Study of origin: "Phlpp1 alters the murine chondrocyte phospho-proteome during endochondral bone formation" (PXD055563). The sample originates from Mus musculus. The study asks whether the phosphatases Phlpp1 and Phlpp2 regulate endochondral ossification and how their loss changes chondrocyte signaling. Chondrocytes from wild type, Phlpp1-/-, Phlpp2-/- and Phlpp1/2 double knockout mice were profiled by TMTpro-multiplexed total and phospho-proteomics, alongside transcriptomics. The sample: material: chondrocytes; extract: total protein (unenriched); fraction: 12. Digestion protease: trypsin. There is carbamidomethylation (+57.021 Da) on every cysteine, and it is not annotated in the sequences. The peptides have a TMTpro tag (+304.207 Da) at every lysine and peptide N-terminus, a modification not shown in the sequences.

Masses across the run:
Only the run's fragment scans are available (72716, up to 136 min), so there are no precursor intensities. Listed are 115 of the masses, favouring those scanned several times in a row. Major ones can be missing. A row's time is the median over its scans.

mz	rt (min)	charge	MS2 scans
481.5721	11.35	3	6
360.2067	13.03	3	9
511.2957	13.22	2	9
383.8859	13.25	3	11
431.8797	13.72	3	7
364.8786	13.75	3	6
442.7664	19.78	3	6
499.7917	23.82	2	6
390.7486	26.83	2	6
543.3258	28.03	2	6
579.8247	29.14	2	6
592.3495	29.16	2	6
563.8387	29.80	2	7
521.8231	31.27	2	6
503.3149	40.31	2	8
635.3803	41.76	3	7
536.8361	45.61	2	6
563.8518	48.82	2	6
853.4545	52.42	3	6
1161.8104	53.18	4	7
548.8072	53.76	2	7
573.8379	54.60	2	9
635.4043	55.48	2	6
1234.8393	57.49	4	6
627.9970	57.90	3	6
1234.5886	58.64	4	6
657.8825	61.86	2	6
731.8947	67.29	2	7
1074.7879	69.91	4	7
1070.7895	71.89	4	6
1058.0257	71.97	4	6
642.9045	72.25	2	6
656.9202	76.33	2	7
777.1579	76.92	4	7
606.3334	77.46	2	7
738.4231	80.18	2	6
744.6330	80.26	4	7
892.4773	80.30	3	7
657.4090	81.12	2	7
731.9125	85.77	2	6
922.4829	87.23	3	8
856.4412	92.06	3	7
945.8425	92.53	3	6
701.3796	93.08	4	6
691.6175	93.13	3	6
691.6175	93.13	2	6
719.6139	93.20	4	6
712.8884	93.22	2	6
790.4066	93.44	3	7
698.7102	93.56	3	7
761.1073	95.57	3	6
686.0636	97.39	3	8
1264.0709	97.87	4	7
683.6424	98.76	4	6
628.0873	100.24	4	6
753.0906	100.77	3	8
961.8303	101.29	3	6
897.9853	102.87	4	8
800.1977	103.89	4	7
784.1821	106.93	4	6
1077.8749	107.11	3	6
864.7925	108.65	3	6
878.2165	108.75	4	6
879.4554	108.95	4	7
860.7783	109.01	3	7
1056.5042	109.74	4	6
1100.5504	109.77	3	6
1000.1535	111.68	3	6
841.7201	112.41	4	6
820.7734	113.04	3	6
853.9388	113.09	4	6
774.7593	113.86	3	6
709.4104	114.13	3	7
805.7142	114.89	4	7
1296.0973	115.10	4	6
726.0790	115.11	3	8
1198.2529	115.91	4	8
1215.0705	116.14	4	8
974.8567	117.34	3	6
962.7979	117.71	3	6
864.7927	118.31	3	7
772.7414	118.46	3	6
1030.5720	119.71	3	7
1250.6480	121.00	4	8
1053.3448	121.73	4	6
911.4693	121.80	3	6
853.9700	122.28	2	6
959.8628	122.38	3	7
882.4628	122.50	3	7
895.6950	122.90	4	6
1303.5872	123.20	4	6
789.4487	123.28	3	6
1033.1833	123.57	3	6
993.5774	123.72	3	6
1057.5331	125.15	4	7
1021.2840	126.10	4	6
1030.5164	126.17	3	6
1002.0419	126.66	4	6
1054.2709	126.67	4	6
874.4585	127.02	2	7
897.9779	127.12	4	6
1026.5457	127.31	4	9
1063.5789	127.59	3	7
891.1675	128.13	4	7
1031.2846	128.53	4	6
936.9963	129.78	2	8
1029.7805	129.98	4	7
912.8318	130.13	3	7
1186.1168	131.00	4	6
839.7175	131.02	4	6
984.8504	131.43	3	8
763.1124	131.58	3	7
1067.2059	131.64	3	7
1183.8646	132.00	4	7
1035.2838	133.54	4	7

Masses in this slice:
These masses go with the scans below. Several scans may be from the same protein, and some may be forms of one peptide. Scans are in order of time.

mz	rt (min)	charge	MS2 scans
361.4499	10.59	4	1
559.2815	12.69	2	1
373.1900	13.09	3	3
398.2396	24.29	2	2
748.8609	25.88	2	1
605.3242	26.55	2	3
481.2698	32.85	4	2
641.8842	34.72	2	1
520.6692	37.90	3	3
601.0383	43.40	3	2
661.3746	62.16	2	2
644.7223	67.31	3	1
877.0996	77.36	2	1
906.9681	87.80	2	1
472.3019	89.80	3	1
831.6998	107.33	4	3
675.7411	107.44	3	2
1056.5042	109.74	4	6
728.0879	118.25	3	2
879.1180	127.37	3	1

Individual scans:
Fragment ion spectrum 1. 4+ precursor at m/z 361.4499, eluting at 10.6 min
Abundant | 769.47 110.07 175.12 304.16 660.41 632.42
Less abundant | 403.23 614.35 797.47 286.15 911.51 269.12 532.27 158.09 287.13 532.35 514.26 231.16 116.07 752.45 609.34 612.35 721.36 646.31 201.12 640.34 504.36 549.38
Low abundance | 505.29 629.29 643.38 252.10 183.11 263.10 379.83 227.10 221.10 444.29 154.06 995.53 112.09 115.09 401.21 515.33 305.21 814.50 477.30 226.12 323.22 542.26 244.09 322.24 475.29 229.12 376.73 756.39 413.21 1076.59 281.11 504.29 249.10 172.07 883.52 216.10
Assigned peaks: y_1 175.12, y_2 304.16, y_3 403.23, y_4 532.27, y_5 646.31, b_1^2 231.16, b_2 532.35, b_3 660.41, b_4 797.47, b_5 911.51, y_1-17 158.09, y_2-18 286.15, y_2-17 287.13, y_4-18 514.26, y_5-17 629.29, b_2-17 515.33, b_3-17 643.38, a_2 504.36, a_3 632.42, a_4 769.47, a_5 883.52, EV-28 internal 201.12, NE-28 internal 216.10, EV internal 229.12, NE internal 244.09, Imm-H 110.07, Imm-R-17 112.09, tag ion 305.21
Call: RAQHNEVER
Est. probability: 99%

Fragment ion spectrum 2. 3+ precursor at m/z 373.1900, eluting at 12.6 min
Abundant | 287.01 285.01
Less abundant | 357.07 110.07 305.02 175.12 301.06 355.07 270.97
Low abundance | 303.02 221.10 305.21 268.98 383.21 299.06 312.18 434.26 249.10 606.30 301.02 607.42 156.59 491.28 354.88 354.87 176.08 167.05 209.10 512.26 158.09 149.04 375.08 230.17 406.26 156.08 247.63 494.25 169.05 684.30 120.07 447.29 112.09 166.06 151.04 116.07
Assigned peaks: y_1 175.12, y_2 312.18, y_2^2 156.59, y_3 383.21, y_4 512.26, y_6 684.30, b_1 434.26, b_2 491.28, b_3 606.30, y_1-17 158.09, y_4-18 494.25, y_4-18^2 247.63, a_1 406.26, Imm-H 110.07, Imm-R-17 112.09, tag ion 305.21
Call: EGDEAHR
Est. probability: 99%

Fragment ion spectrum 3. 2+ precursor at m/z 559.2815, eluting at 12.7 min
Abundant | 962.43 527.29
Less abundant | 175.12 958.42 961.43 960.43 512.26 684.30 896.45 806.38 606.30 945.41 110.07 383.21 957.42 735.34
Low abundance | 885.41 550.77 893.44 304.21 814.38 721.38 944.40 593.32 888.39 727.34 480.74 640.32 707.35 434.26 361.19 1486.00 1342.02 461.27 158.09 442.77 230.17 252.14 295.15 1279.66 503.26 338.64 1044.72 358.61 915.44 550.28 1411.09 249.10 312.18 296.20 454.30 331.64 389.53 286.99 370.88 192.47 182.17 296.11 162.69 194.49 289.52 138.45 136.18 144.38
The same neutral mass as scan 2, at another charge and at about the same time. The peaks in common include scan 2's b_1, b_3, y_1, y_2, y_3, y_4 and y_6.
Assigned peaks: y_1 175.12, y_2 312.18, y_3 383.21, y_4 512.26, y_6 684.30, b_1 434.26, b_3 606.30, b_4 735.34, b_5 806.38, y_1-17 158.09, y_2-17 295.15, a_4 707.35, precursor-18^2 550.28, precursor-17^2 550.77, Imm-H 110.07
Call: EGDEAHR
Est. probability: 98%

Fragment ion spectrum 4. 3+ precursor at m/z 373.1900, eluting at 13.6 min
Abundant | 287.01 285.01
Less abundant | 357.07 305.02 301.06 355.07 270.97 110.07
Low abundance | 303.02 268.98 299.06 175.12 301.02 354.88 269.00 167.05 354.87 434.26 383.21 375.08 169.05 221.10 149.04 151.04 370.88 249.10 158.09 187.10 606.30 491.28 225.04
Same precursor as scan 2. The peaks in common include that scan's b_1, b_2, b_3, y_1 and y_3.
Assigned peaks: y_1 175.12, y_3 383.21, b_1 434.26, b_2 491.28, b_3 606.30, y_1-17 158.09, Imm-H 110.07
Call: EGDEAHR
Est. probability: 90%

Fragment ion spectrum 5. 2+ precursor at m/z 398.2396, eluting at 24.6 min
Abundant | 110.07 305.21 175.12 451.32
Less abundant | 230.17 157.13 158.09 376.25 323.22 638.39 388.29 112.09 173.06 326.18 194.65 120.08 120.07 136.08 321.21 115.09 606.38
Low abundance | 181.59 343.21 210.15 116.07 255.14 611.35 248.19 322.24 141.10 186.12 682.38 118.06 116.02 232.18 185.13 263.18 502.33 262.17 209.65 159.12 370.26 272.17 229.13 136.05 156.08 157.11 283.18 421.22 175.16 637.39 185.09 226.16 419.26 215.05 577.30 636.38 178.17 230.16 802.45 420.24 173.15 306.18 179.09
Assigned peaks: no assignments
Call: not identified

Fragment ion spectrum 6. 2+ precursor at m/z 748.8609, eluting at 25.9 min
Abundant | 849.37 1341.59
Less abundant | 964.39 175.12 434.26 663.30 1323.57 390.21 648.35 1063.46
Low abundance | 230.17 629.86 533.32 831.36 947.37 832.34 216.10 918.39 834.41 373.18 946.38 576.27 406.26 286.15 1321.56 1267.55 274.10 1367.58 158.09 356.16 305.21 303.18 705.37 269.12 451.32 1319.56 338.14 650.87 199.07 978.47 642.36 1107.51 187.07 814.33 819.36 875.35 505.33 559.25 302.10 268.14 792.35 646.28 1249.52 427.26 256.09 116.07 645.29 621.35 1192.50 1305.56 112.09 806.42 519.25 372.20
Assigned peaks: y_1 175.12, y_2 303.18, y_3 390.21, y_4 519.25, y_5 576.27, y_6 663.30, y_7 792.35, y_8 849.37, y_9 964.39, y_10 1063.46, b_1 434.26, b_2 533.32, b_3 648.35, b_4 705.37, b_5 834.41, b_7 978.47, b_8 1107.51, y_1-17 158.09, y_2-17 286.15, y_3-18 372.20, y_3-17 373.18, y_5-17 559.25, y_6-18 645.29, y_6-17 646.28, y_8-18 831.36, y_8-17 832.34, y_9-18 946.38, y_9-17 947.37, a_1 406.26, a_2 505.33, a_5 806.42, GE internal 187.07, SQ internal 216.10, GES-18 internal 256.09, GES internal 274.10, N[+0.9840]GE internal 302.10, Imm-R-17 112.09, tag ion 305.21
Call: EVN[+0.9840]GESGESQR
Est. probability: 99%

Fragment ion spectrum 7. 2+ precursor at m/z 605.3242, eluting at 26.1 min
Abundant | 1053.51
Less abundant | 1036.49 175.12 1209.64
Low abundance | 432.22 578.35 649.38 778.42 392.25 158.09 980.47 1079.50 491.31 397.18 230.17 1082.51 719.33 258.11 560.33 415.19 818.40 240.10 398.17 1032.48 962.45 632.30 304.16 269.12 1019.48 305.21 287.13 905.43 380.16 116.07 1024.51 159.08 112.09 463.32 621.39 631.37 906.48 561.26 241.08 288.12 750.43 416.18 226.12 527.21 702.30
Assigned peaks: y_1 175.12, y_2 304.16, y_3 432.22, y_4 561.26, y_5 632.30, y_6 719.33, y_7 818.40, b_1 392.25, b_2 491.31, b_3 578.35, b_4 649.38, b_5 778.42, b_6 906.48, y_1-17 158.09, y_2-17 287.13, y_3-17 415.19, y_6-17 702.30, b_3-18 560.33, b_4-18 631.37, a_2 463.32, a_4 621.39, a_5 750.43, precursor 1209.64, SAE internal 288.12, SAEQ internal 416.18, Imm-R-17 112.09, tag ion 305.21
Call: SVSAEQER
Est. probability: 99%

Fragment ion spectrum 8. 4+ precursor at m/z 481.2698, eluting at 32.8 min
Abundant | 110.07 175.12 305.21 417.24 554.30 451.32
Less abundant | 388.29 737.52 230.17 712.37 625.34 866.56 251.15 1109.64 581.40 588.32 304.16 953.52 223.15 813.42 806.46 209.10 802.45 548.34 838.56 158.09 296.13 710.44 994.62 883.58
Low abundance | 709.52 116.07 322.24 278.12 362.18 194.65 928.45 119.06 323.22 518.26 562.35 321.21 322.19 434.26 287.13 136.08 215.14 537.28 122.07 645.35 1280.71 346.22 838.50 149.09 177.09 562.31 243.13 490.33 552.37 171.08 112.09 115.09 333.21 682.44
Assigned peaks: y_1 175.12, y_2 304.16, y_3 417.24, y_4 554.30, y_5 625.34, y_6 712.37, y_7 813.42, y_8 928.45, b_1 737.52, b_2 866.56, b_3 994.62, b_4 1109.64, y_1-17 158.09, y_2-17 287.13, y_4-17 537.28, a_1 709.52, a_2 838.56, AH internal 209.10, LE-28 internal 215.14, HL-28 internal 223.15, LE internal 243.13, HL internal 251.15, SAH-18 internal 278.12, SAH internal 296.13, AHL internal 322.19, Imm-H 110.07, Imm-R-17 112.09, tag ion 305.21
Call: KEQDTSAHLER
Est. probability: 99%

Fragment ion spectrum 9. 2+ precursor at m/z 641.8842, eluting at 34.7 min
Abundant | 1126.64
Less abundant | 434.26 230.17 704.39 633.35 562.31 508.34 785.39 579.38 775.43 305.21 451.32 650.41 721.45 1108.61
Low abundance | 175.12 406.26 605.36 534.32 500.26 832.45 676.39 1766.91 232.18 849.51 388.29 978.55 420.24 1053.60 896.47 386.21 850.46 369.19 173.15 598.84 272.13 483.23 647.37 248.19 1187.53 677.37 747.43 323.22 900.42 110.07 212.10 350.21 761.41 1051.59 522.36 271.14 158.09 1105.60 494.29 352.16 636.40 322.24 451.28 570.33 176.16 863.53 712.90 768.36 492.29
Assigned peaks: y_1 451.32, y_2 508.34, y_3 579.38, y_4 650.41, y_5 721.45, y_6 849.51, b_1 434.26, b_2 562.31, b_3 633.35, b_4 704.39, b_5 775.43, b_6 832.45, a_1 406.26, a_2 534.32, a_3 605.36, a_4 676.39, a_5 747.43, QAA internal 271.14, tag ion 305.21
Call: EQAAAGK
Est. probability: 99%

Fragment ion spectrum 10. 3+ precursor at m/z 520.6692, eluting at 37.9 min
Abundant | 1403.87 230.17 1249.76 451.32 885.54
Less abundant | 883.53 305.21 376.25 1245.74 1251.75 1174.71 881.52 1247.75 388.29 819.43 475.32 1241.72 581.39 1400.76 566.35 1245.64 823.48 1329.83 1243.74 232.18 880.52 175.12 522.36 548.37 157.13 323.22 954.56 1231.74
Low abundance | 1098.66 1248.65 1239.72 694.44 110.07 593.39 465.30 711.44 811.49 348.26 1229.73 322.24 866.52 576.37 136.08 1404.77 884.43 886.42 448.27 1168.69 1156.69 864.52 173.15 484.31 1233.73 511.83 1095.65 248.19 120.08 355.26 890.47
Assigned peaks: no assignments
Call: unidentified

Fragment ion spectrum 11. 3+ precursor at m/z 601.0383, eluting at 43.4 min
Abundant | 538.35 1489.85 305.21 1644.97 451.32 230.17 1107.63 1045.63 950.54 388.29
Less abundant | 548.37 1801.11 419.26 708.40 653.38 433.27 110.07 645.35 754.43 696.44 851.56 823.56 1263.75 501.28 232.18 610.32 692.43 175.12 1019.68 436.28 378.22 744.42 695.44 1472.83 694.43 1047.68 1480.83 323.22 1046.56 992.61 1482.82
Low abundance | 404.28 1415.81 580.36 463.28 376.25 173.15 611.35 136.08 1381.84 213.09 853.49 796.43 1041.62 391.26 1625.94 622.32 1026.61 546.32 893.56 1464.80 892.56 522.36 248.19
Assigned peaks: y_1 451.32, y_2 538.35, y_3 653.38, y_4 754.43, y_5 853.49, y_6 950.54, b_1 419.26, b_2 851.56, b_4 1047.68, b_6 1263.75, a_1 391.26, a_2 823.56, a_4 1019.68, precursor 1801.11, tag ion 305.21
Call: NKPVTN[+0.9840]SK
Est. probability: 99%

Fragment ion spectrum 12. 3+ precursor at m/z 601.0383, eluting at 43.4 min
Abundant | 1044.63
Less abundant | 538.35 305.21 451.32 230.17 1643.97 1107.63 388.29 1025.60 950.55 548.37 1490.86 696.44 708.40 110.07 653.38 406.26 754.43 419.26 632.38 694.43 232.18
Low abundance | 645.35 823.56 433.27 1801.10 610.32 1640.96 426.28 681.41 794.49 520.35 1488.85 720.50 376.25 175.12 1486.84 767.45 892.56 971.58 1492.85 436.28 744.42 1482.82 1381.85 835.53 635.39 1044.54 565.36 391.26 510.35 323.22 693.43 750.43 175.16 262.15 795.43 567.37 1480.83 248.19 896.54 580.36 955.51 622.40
Same precursor as scan 11 and at about the same time. The peaks in common include scan 11's b_1, y_1, y_2, y_3, y_4 and y_6.
Assigned peaks: y_1 451.32, y_2 538.35, y_3 653.38, y_4 754.43, y_6 950.55, b_1 419.26, b_2^2 426.28, b_6^2 632.38, a_1 391.26, a_2 823.56, precursor 1801.10, tag ion 305.21
Call: NKPVTN[+0.9840]SK
Est. probability: 99%

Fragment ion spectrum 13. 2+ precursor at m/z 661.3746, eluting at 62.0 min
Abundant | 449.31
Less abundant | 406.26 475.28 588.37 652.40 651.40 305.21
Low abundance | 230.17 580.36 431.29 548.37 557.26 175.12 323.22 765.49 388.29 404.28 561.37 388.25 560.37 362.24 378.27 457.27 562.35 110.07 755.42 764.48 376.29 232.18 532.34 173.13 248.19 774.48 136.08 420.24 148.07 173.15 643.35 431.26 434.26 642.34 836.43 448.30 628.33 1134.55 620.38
Assigned peaks: no assignments
Call: unassigned

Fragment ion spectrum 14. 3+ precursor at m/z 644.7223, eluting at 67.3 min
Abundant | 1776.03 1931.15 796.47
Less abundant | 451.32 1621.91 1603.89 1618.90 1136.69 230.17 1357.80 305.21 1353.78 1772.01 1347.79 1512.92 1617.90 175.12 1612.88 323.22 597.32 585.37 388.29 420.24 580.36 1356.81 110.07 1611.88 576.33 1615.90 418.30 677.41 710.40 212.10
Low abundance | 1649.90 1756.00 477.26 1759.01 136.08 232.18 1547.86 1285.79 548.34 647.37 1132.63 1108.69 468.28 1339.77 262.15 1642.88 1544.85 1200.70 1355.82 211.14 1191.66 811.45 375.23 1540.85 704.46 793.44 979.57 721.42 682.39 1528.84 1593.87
Assigned peaks: y_1 175.12, y_2 262.15, y_3 375.23, y_5 585.37, y_7 796.47, y_9 1285.79, y_12 1512.92, b_1 420.24, b_2 477.26, b_3 576.33, b_4 647.37, b_6 1136.69, b_8 1347.79, y_6-17 682.39, a_3 548.34, a_6 1108.69, tag ion 305.21
Call: DGVAGKPNPLLSR
Est. probability: 99%

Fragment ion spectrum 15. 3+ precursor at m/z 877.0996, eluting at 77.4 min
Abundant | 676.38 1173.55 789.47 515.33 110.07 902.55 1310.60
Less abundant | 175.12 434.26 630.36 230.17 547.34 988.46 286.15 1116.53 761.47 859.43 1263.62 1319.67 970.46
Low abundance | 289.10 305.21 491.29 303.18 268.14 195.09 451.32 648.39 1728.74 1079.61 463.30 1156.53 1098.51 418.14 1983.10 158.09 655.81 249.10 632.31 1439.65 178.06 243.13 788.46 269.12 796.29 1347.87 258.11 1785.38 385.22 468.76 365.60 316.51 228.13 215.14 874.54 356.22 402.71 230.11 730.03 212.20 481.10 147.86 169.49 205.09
Assigned peaks: y_1 175.12, y_2 303.18, y_4 515.33, y_5 630.36, y_7 859.43, y_8 988.46, y_9 1116.53, y_10 1173.55, y_11 1310.60, y_11^2 655.81, y_12 1439.65, y_18^2 1098.51, b_1 434.26, b_2 547.34, b_3 676.38, b_4 789.47, b_5 902.55, b_8 1319.67, y_1-17 158.09, y_2-17 286.15, y_3-17 385.22, y_8-18 970.46, a_3 648.39, a_4 761.47, HG internal 195.09, IE-28 internal 215.14, VQ internal 228.13, QE-28 internal 230.11, IE internal 243.13, QE internal 258.11, CQ internal 289.10, IEL internal 356.22, CQE internal 418.14, Imm-H 110.07, tag ion 305.21
Call: EIELLCQEHGQENDDLVQR
Est. probability: 99%

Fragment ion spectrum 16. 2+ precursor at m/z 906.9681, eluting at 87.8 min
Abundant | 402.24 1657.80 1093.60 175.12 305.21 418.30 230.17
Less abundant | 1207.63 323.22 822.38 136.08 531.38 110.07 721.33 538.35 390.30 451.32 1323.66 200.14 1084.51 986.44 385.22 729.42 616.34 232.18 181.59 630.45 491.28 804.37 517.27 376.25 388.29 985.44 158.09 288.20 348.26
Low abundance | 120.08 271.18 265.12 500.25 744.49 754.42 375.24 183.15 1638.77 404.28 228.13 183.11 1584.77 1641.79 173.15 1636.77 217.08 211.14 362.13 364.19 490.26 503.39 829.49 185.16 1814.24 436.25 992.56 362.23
Assigned peaks: y_1 175.12, y_2 288.20, y_3 402.24, y_4 517.27, y_5 616.34, y_6 729.42, y_10 1207.63, b_1 376.25, b_2 491.28, b_4 721.33, b_5 822.38, b_6 985.44, b_7 1084.51, y_1-17 158.09, y_2-17 271.18, y_3-17 385.22, y_4-17 500.25, b_5-18 804.37, a_1 348.26, TYV internal 364.19, Imm-Y 136.08, tag ion 305.21
Call: ADDDTYVIVDNLR
Est. probability: 99%

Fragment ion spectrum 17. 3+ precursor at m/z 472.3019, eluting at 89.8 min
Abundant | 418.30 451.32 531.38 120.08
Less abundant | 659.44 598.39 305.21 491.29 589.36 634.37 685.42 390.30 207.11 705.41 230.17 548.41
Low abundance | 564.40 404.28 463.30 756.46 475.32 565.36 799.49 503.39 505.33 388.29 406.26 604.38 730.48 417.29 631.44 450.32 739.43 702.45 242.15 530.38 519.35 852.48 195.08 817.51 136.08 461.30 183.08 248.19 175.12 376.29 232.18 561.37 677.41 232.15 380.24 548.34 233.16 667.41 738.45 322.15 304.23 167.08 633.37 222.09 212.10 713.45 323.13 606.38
Assigned peaks: y_1 451.32, y_2 598.39, y_3 685.42, y_4 756.46, b_1 418.30, b_2 531.38, b_3 659.44, b_4 730.48, b_5 817.51, y_3-18 667.41, y_4-18 738.45, y_4-17 739.43, b_4-17 713.45, b_5-18 799.49, a_1 390.30, a_2 503.39, a_3 631.44, LQ internal 242.15, Imm-F 120.08, tag ion 305.21
Call: LLQASFK
Est. probability: 98%

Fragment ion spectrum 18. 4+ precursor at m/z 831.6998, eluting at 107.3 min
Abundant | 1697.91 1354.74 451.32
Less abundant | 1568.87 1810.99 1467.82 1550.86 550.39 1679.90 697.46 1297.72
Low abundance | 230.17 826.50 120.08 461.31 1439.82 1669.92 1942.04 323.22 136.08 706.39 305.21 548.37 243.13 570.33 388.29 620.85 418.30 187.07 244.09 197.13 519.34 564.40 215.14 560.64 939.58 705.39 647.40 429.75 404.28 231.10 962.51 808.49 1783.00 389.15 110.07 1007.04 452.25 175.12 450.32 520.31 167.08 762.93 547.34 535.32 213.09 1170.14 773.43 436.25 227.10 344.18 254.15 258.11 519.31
Assigned peaks: y_1 451.32, y_2 550.39, y_3 697.46, y_4 826.50, y_5 939.58, b_1 461.31, b_8^2 570.33, b_9^2 620.85, b_10 1297.72, b_11 1354.74, b_12 1467.82, b_13 1568.87, b_14 1697.91, b_15 1810.99, b_16 1942.04, b_17^2 1007.04, y_4-18 808.49, b_13-18 1550.86, b_14-18 1679.90, b_16-18^2 962.51, a_12 1439.82, a_14 1669.92, a_15 1783.00, EG internal 187.07, IT-18 internal 197.13, TE-18 internal 213.09, IT internal 215.14, TE internal 231.10, EI internal 243.13, EGG internal 244.09, AEG internal 258.11, ITE internal 344.18, MAEG internal 389.15, Imm-F 120.08, tag ion 305.21
Call: RPPPSSVNTGGITEIMAEGGELEFVK
Est. probability: 99%

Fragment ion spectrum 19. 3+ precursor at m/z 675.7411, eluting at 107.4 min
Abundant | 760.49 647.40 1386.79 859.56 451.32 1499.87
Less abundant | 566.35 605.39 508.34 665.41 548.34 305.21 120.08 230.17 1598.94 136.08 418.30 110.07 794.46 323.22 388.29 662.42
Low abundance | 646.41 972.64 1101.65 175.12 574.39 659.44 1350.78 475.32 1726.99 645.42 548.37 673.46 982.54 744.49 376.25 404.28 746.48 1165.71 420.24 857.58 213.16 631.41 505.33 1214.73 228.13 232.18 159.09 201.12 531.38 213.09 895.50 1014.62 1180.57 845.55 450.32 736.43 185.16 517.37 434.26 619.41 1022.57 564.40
Assigned peaks: y_1 451.32, y_2 566.35, y_3 665.41, y_4 794.46, y_5 895.50, y_6 982.54, b_1 376.25, b_3 548.34, b_4 647.40, b_5 760.49, b_6 859.56, b_7 972.64, a_4 619.41, VL-28 internal 185.16, VL internal 213.16, tag ion 305.21
Call: ATAVLVIASTEVDK
Est. probability: 99%

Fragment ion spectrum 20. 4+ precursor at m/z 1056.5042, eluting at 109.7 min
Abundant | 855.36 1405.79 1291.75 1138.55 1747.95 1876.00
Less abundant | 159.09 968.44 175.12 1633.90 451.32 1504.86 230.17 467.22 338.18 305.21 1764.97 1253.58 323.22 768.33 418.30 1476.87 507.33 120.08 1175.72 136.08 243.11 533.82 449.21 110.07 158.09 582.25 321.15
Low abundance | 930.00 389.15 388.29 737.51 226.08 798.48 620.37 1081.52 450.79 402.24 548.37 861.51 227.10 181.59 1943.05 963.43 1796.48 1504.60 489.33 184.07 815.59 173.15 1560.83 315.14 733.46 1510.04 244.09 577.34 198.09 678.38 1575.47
Assigned peaks: y_1 175.12, y_2 338.18, y_3 467.22, y_4 582.25, y_5 768.33, y_6 855.36, y_7 968.44, y_8 1081.52, y_9 1138.55, y_10 1253.58, b_1 737.51, b_2^2 450.79, b_3^2 507.33, b_5 1291.75, b_6 1405.79, b_7 1504.86, b_8 1633.90, b_9 1747.95, b_10 1876.00, y_1-17 158.09, y_2-17 321.15, y_3-18 449.21, b_10-17^2 930.00, a_7 1476.87, EN-18 internal 226.08, NQ internal 243.11, EN internal 244.09, QW internal 315.14, SWD internal 389.15, Imm-F 120.08, Imm-Y 136.08, Imm-W 159.09, tag ion 305.21
Call: KYIYDNVENQWQEFDM[+15.9949]NQDGLISWDEYR
Est. probability: 99%

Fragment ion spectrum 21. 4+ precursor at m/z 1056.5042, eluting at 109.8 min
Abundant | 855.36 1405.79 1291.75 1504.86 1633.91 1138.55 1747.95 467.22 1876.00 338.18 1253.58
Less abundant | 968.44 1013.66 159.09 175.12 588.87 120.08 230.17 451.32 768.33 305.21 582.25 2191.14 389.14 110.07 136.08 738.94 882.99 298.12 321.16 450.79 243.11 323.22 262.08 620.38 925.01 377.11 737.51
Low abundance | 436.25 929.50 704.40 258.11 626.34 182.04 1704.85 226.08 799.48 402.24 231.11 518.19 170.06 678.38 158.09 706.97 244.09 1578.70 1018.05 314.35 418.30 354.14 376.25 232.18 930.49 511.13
The same precursor as scan 20 and at about the same time. Recurring here: scan 20's y_2, y_3, y_4, y_5, y_6, y_7, y_9 and y_10.
Assigned peaks: y_1 175.12, y_2 338.18, y_3 467.22, y_4 582.25, y_5 768.33, y_6 855.36, y_7 968.44, y_9 1138.55, y_10 1253.58, b_1 737.51, b_2^2 450.79, b_3 1013.66, b_4^2 588.87, b_5 1291.75, b_6 1405.79, b_7 1504.86, b_8 1633.91, b_9 1747.95, b_10 1876.00, y_1-17 158.09, y_2-17 321.16, b_10-18^2 929.50, EN-18 internal 226.08, NQ internal 243.11, EN internal 244.09, QE internal 258.11, M[+15.9949]N internal 262.08, DM[+15.9949]N internal 377.11, SWD internal 389.14, SWDE internal 518.19, Imm-F 120.08, Imm-Y 136.08, Imm-W 159.09, tag ion 305.21
Call: KYIYDNVENQWQEFDM[+15.9949]NQDGLISWDEYR
Est. probability: 99%

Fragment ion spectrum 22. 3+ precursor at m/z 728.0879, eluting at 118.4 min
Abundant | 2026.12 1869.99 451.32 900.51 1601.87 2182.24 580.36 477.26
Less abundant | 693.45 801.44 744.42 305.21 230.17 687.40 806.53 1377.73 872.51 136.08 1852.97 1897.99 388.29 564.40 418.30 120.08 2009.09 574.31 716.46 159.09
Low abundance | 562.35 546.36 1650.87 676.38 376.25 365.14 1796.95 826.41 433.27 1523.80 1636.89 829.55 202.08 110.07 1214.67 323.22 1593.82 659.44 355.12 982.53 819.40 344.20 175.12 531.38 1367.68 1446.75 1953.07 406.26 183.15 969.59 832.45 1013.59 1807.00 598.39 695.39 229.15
Assigned peaks: y_1 451.32, y_2 580.36, y_3 695.39, y_5 982.53, y_10 1523.80, y_11 1636.89, y_13 1807.00, b_1 376.25, b_2 433.27, b_3 546.36, b_4 659.44, b_5 716.46, b_6 829.55, y_2-18 562.35, precursor 2182.24, tag ion 305.21
Call: AGLLGLLEEMRDEK
Est. probability: 99%

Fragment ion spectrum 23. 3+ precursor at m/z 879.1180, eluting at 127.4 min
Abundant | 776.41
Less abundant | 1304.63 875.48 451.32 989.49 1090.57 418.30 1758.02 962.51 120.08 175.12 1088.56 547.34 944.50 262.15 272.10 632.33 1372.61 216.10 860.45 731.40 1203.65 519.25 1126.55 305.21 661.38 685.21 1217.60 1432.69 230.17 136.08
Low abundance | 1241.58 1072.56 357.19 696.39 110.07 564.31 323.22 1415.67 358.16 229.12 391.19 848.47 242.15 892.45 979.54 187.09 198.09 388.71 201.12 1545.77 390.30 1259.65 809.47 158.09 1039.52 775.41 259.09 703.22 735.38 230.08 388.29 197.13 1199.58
Assigned peaks: y_1 175.12, y_2 262.15, y_3 391.19, y_4 519.25, y_5 632.33, y_6 731.40, y_7 860.45, y_8 989.49, y_9 1088.56, y_10 1217.60, y_11 1304.63, y_12 1432.69, y_13 1545.77, b_1 418.30, b_2 547.34, b_3 661.38, b_4 776.41, b_5 875.48, b_6 962.51, b_7 1090.57, b_8 1203.65, y_1-17 158.09, y_10-18 1199.58, y_12-17 1415.67, b_6-18 944.50, b_7-18 1072.56, a_1 390.30, SQ-18 internal 198.09, EV-28 internal 201.12, SQ internal 216.10, EV internal 229.12, ND internal 230.08, QL internal 242.15, EE internal 259.09, EVE internal 358.16, tag ion 305.21
Call: LENDVSQLQSEVEEVIQESR
Est. probability: 99%

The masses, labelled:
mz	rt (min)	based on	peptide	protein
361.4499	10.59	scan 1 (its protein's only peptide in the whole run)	RAQHNEVER	Usf1 (or a close relative) (rests on one peptide)
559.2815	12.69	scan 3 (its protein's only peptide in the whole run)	EGDEAHR	Ccdc50 (rests on one peptide)
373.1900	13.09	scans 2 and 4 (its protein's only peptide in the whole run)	EGDEAHR	Ccdc50 (rests on one peptide)
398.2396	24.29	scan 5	unknown	-
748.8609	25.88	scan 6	EVN[+0.9840]GESGESQR	Aven
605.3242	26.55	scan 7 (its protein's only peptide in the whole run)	SVSAEQER	Tbc1d17 (rests on one peptide)
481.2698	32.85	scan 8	KEQDTSAHLER	Myh8 (or a close relative)
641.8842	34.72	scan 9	EQAAAGK	Eif2a (or a close relative)
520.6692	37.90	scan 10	unknown	-
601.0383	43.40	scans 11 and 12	NKPVTN[+0.9840]SK	Eif2a
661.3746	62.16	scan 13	unknown	-
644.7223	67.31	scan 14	DGVAGKPNPLLSR	Znf385a
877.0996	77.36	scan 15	EIELLCQEHGQENDDLVQR	Mapre2
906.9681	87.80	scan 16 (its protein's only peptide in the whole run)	ADDDTYVIVDNLR	C1galt1 (rests on one peptide)
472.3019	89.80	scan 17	LLQASFK	Mapre2
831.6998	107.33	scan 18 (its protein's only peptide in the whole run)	RPPPSSVNTGGITEIMAEGGELEFVK	Mettl16 (rests on one peptide)
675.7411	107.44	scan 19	ATAVLVIASTEVDK	Eif2a
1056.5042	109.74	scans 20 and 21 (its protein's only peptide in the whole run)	KYIYDNVENQWQEFDM[+15.9949]NQDGLISWDEYR	Calu (rests on one peptide)
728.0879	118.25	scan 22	AGLLGLLEEMRDEK	Myh8
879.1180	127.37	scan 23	LENDVSQLQSEVEEVIQESR	Myh8

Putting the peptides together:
- Scans 8, 22 and 23: 3 peptides of Myosin-8 (Myh8, P13542). These scans cover residues 770-783, 1733-1752 and 1774-1784 of its 1937 residues. 1 of the peptides could also come from a close relative.
- Scans 9, 11, 12 and 19: 3 peptides of Eukaryotic translation initiation factor 2A (Eif2a, Q8BJW6). These scans cover residues 232-245, 453-460 and 548-554 of its 581 residues. 1 of the peptides could also come from a close relative.
- Scans 15 and 17: 2 peptides of Microtubule-associated protein RP/EB family member 2 (Mapre2, Q8R001). These scans cover residues 119-125 and 273-291 of its 326 residues.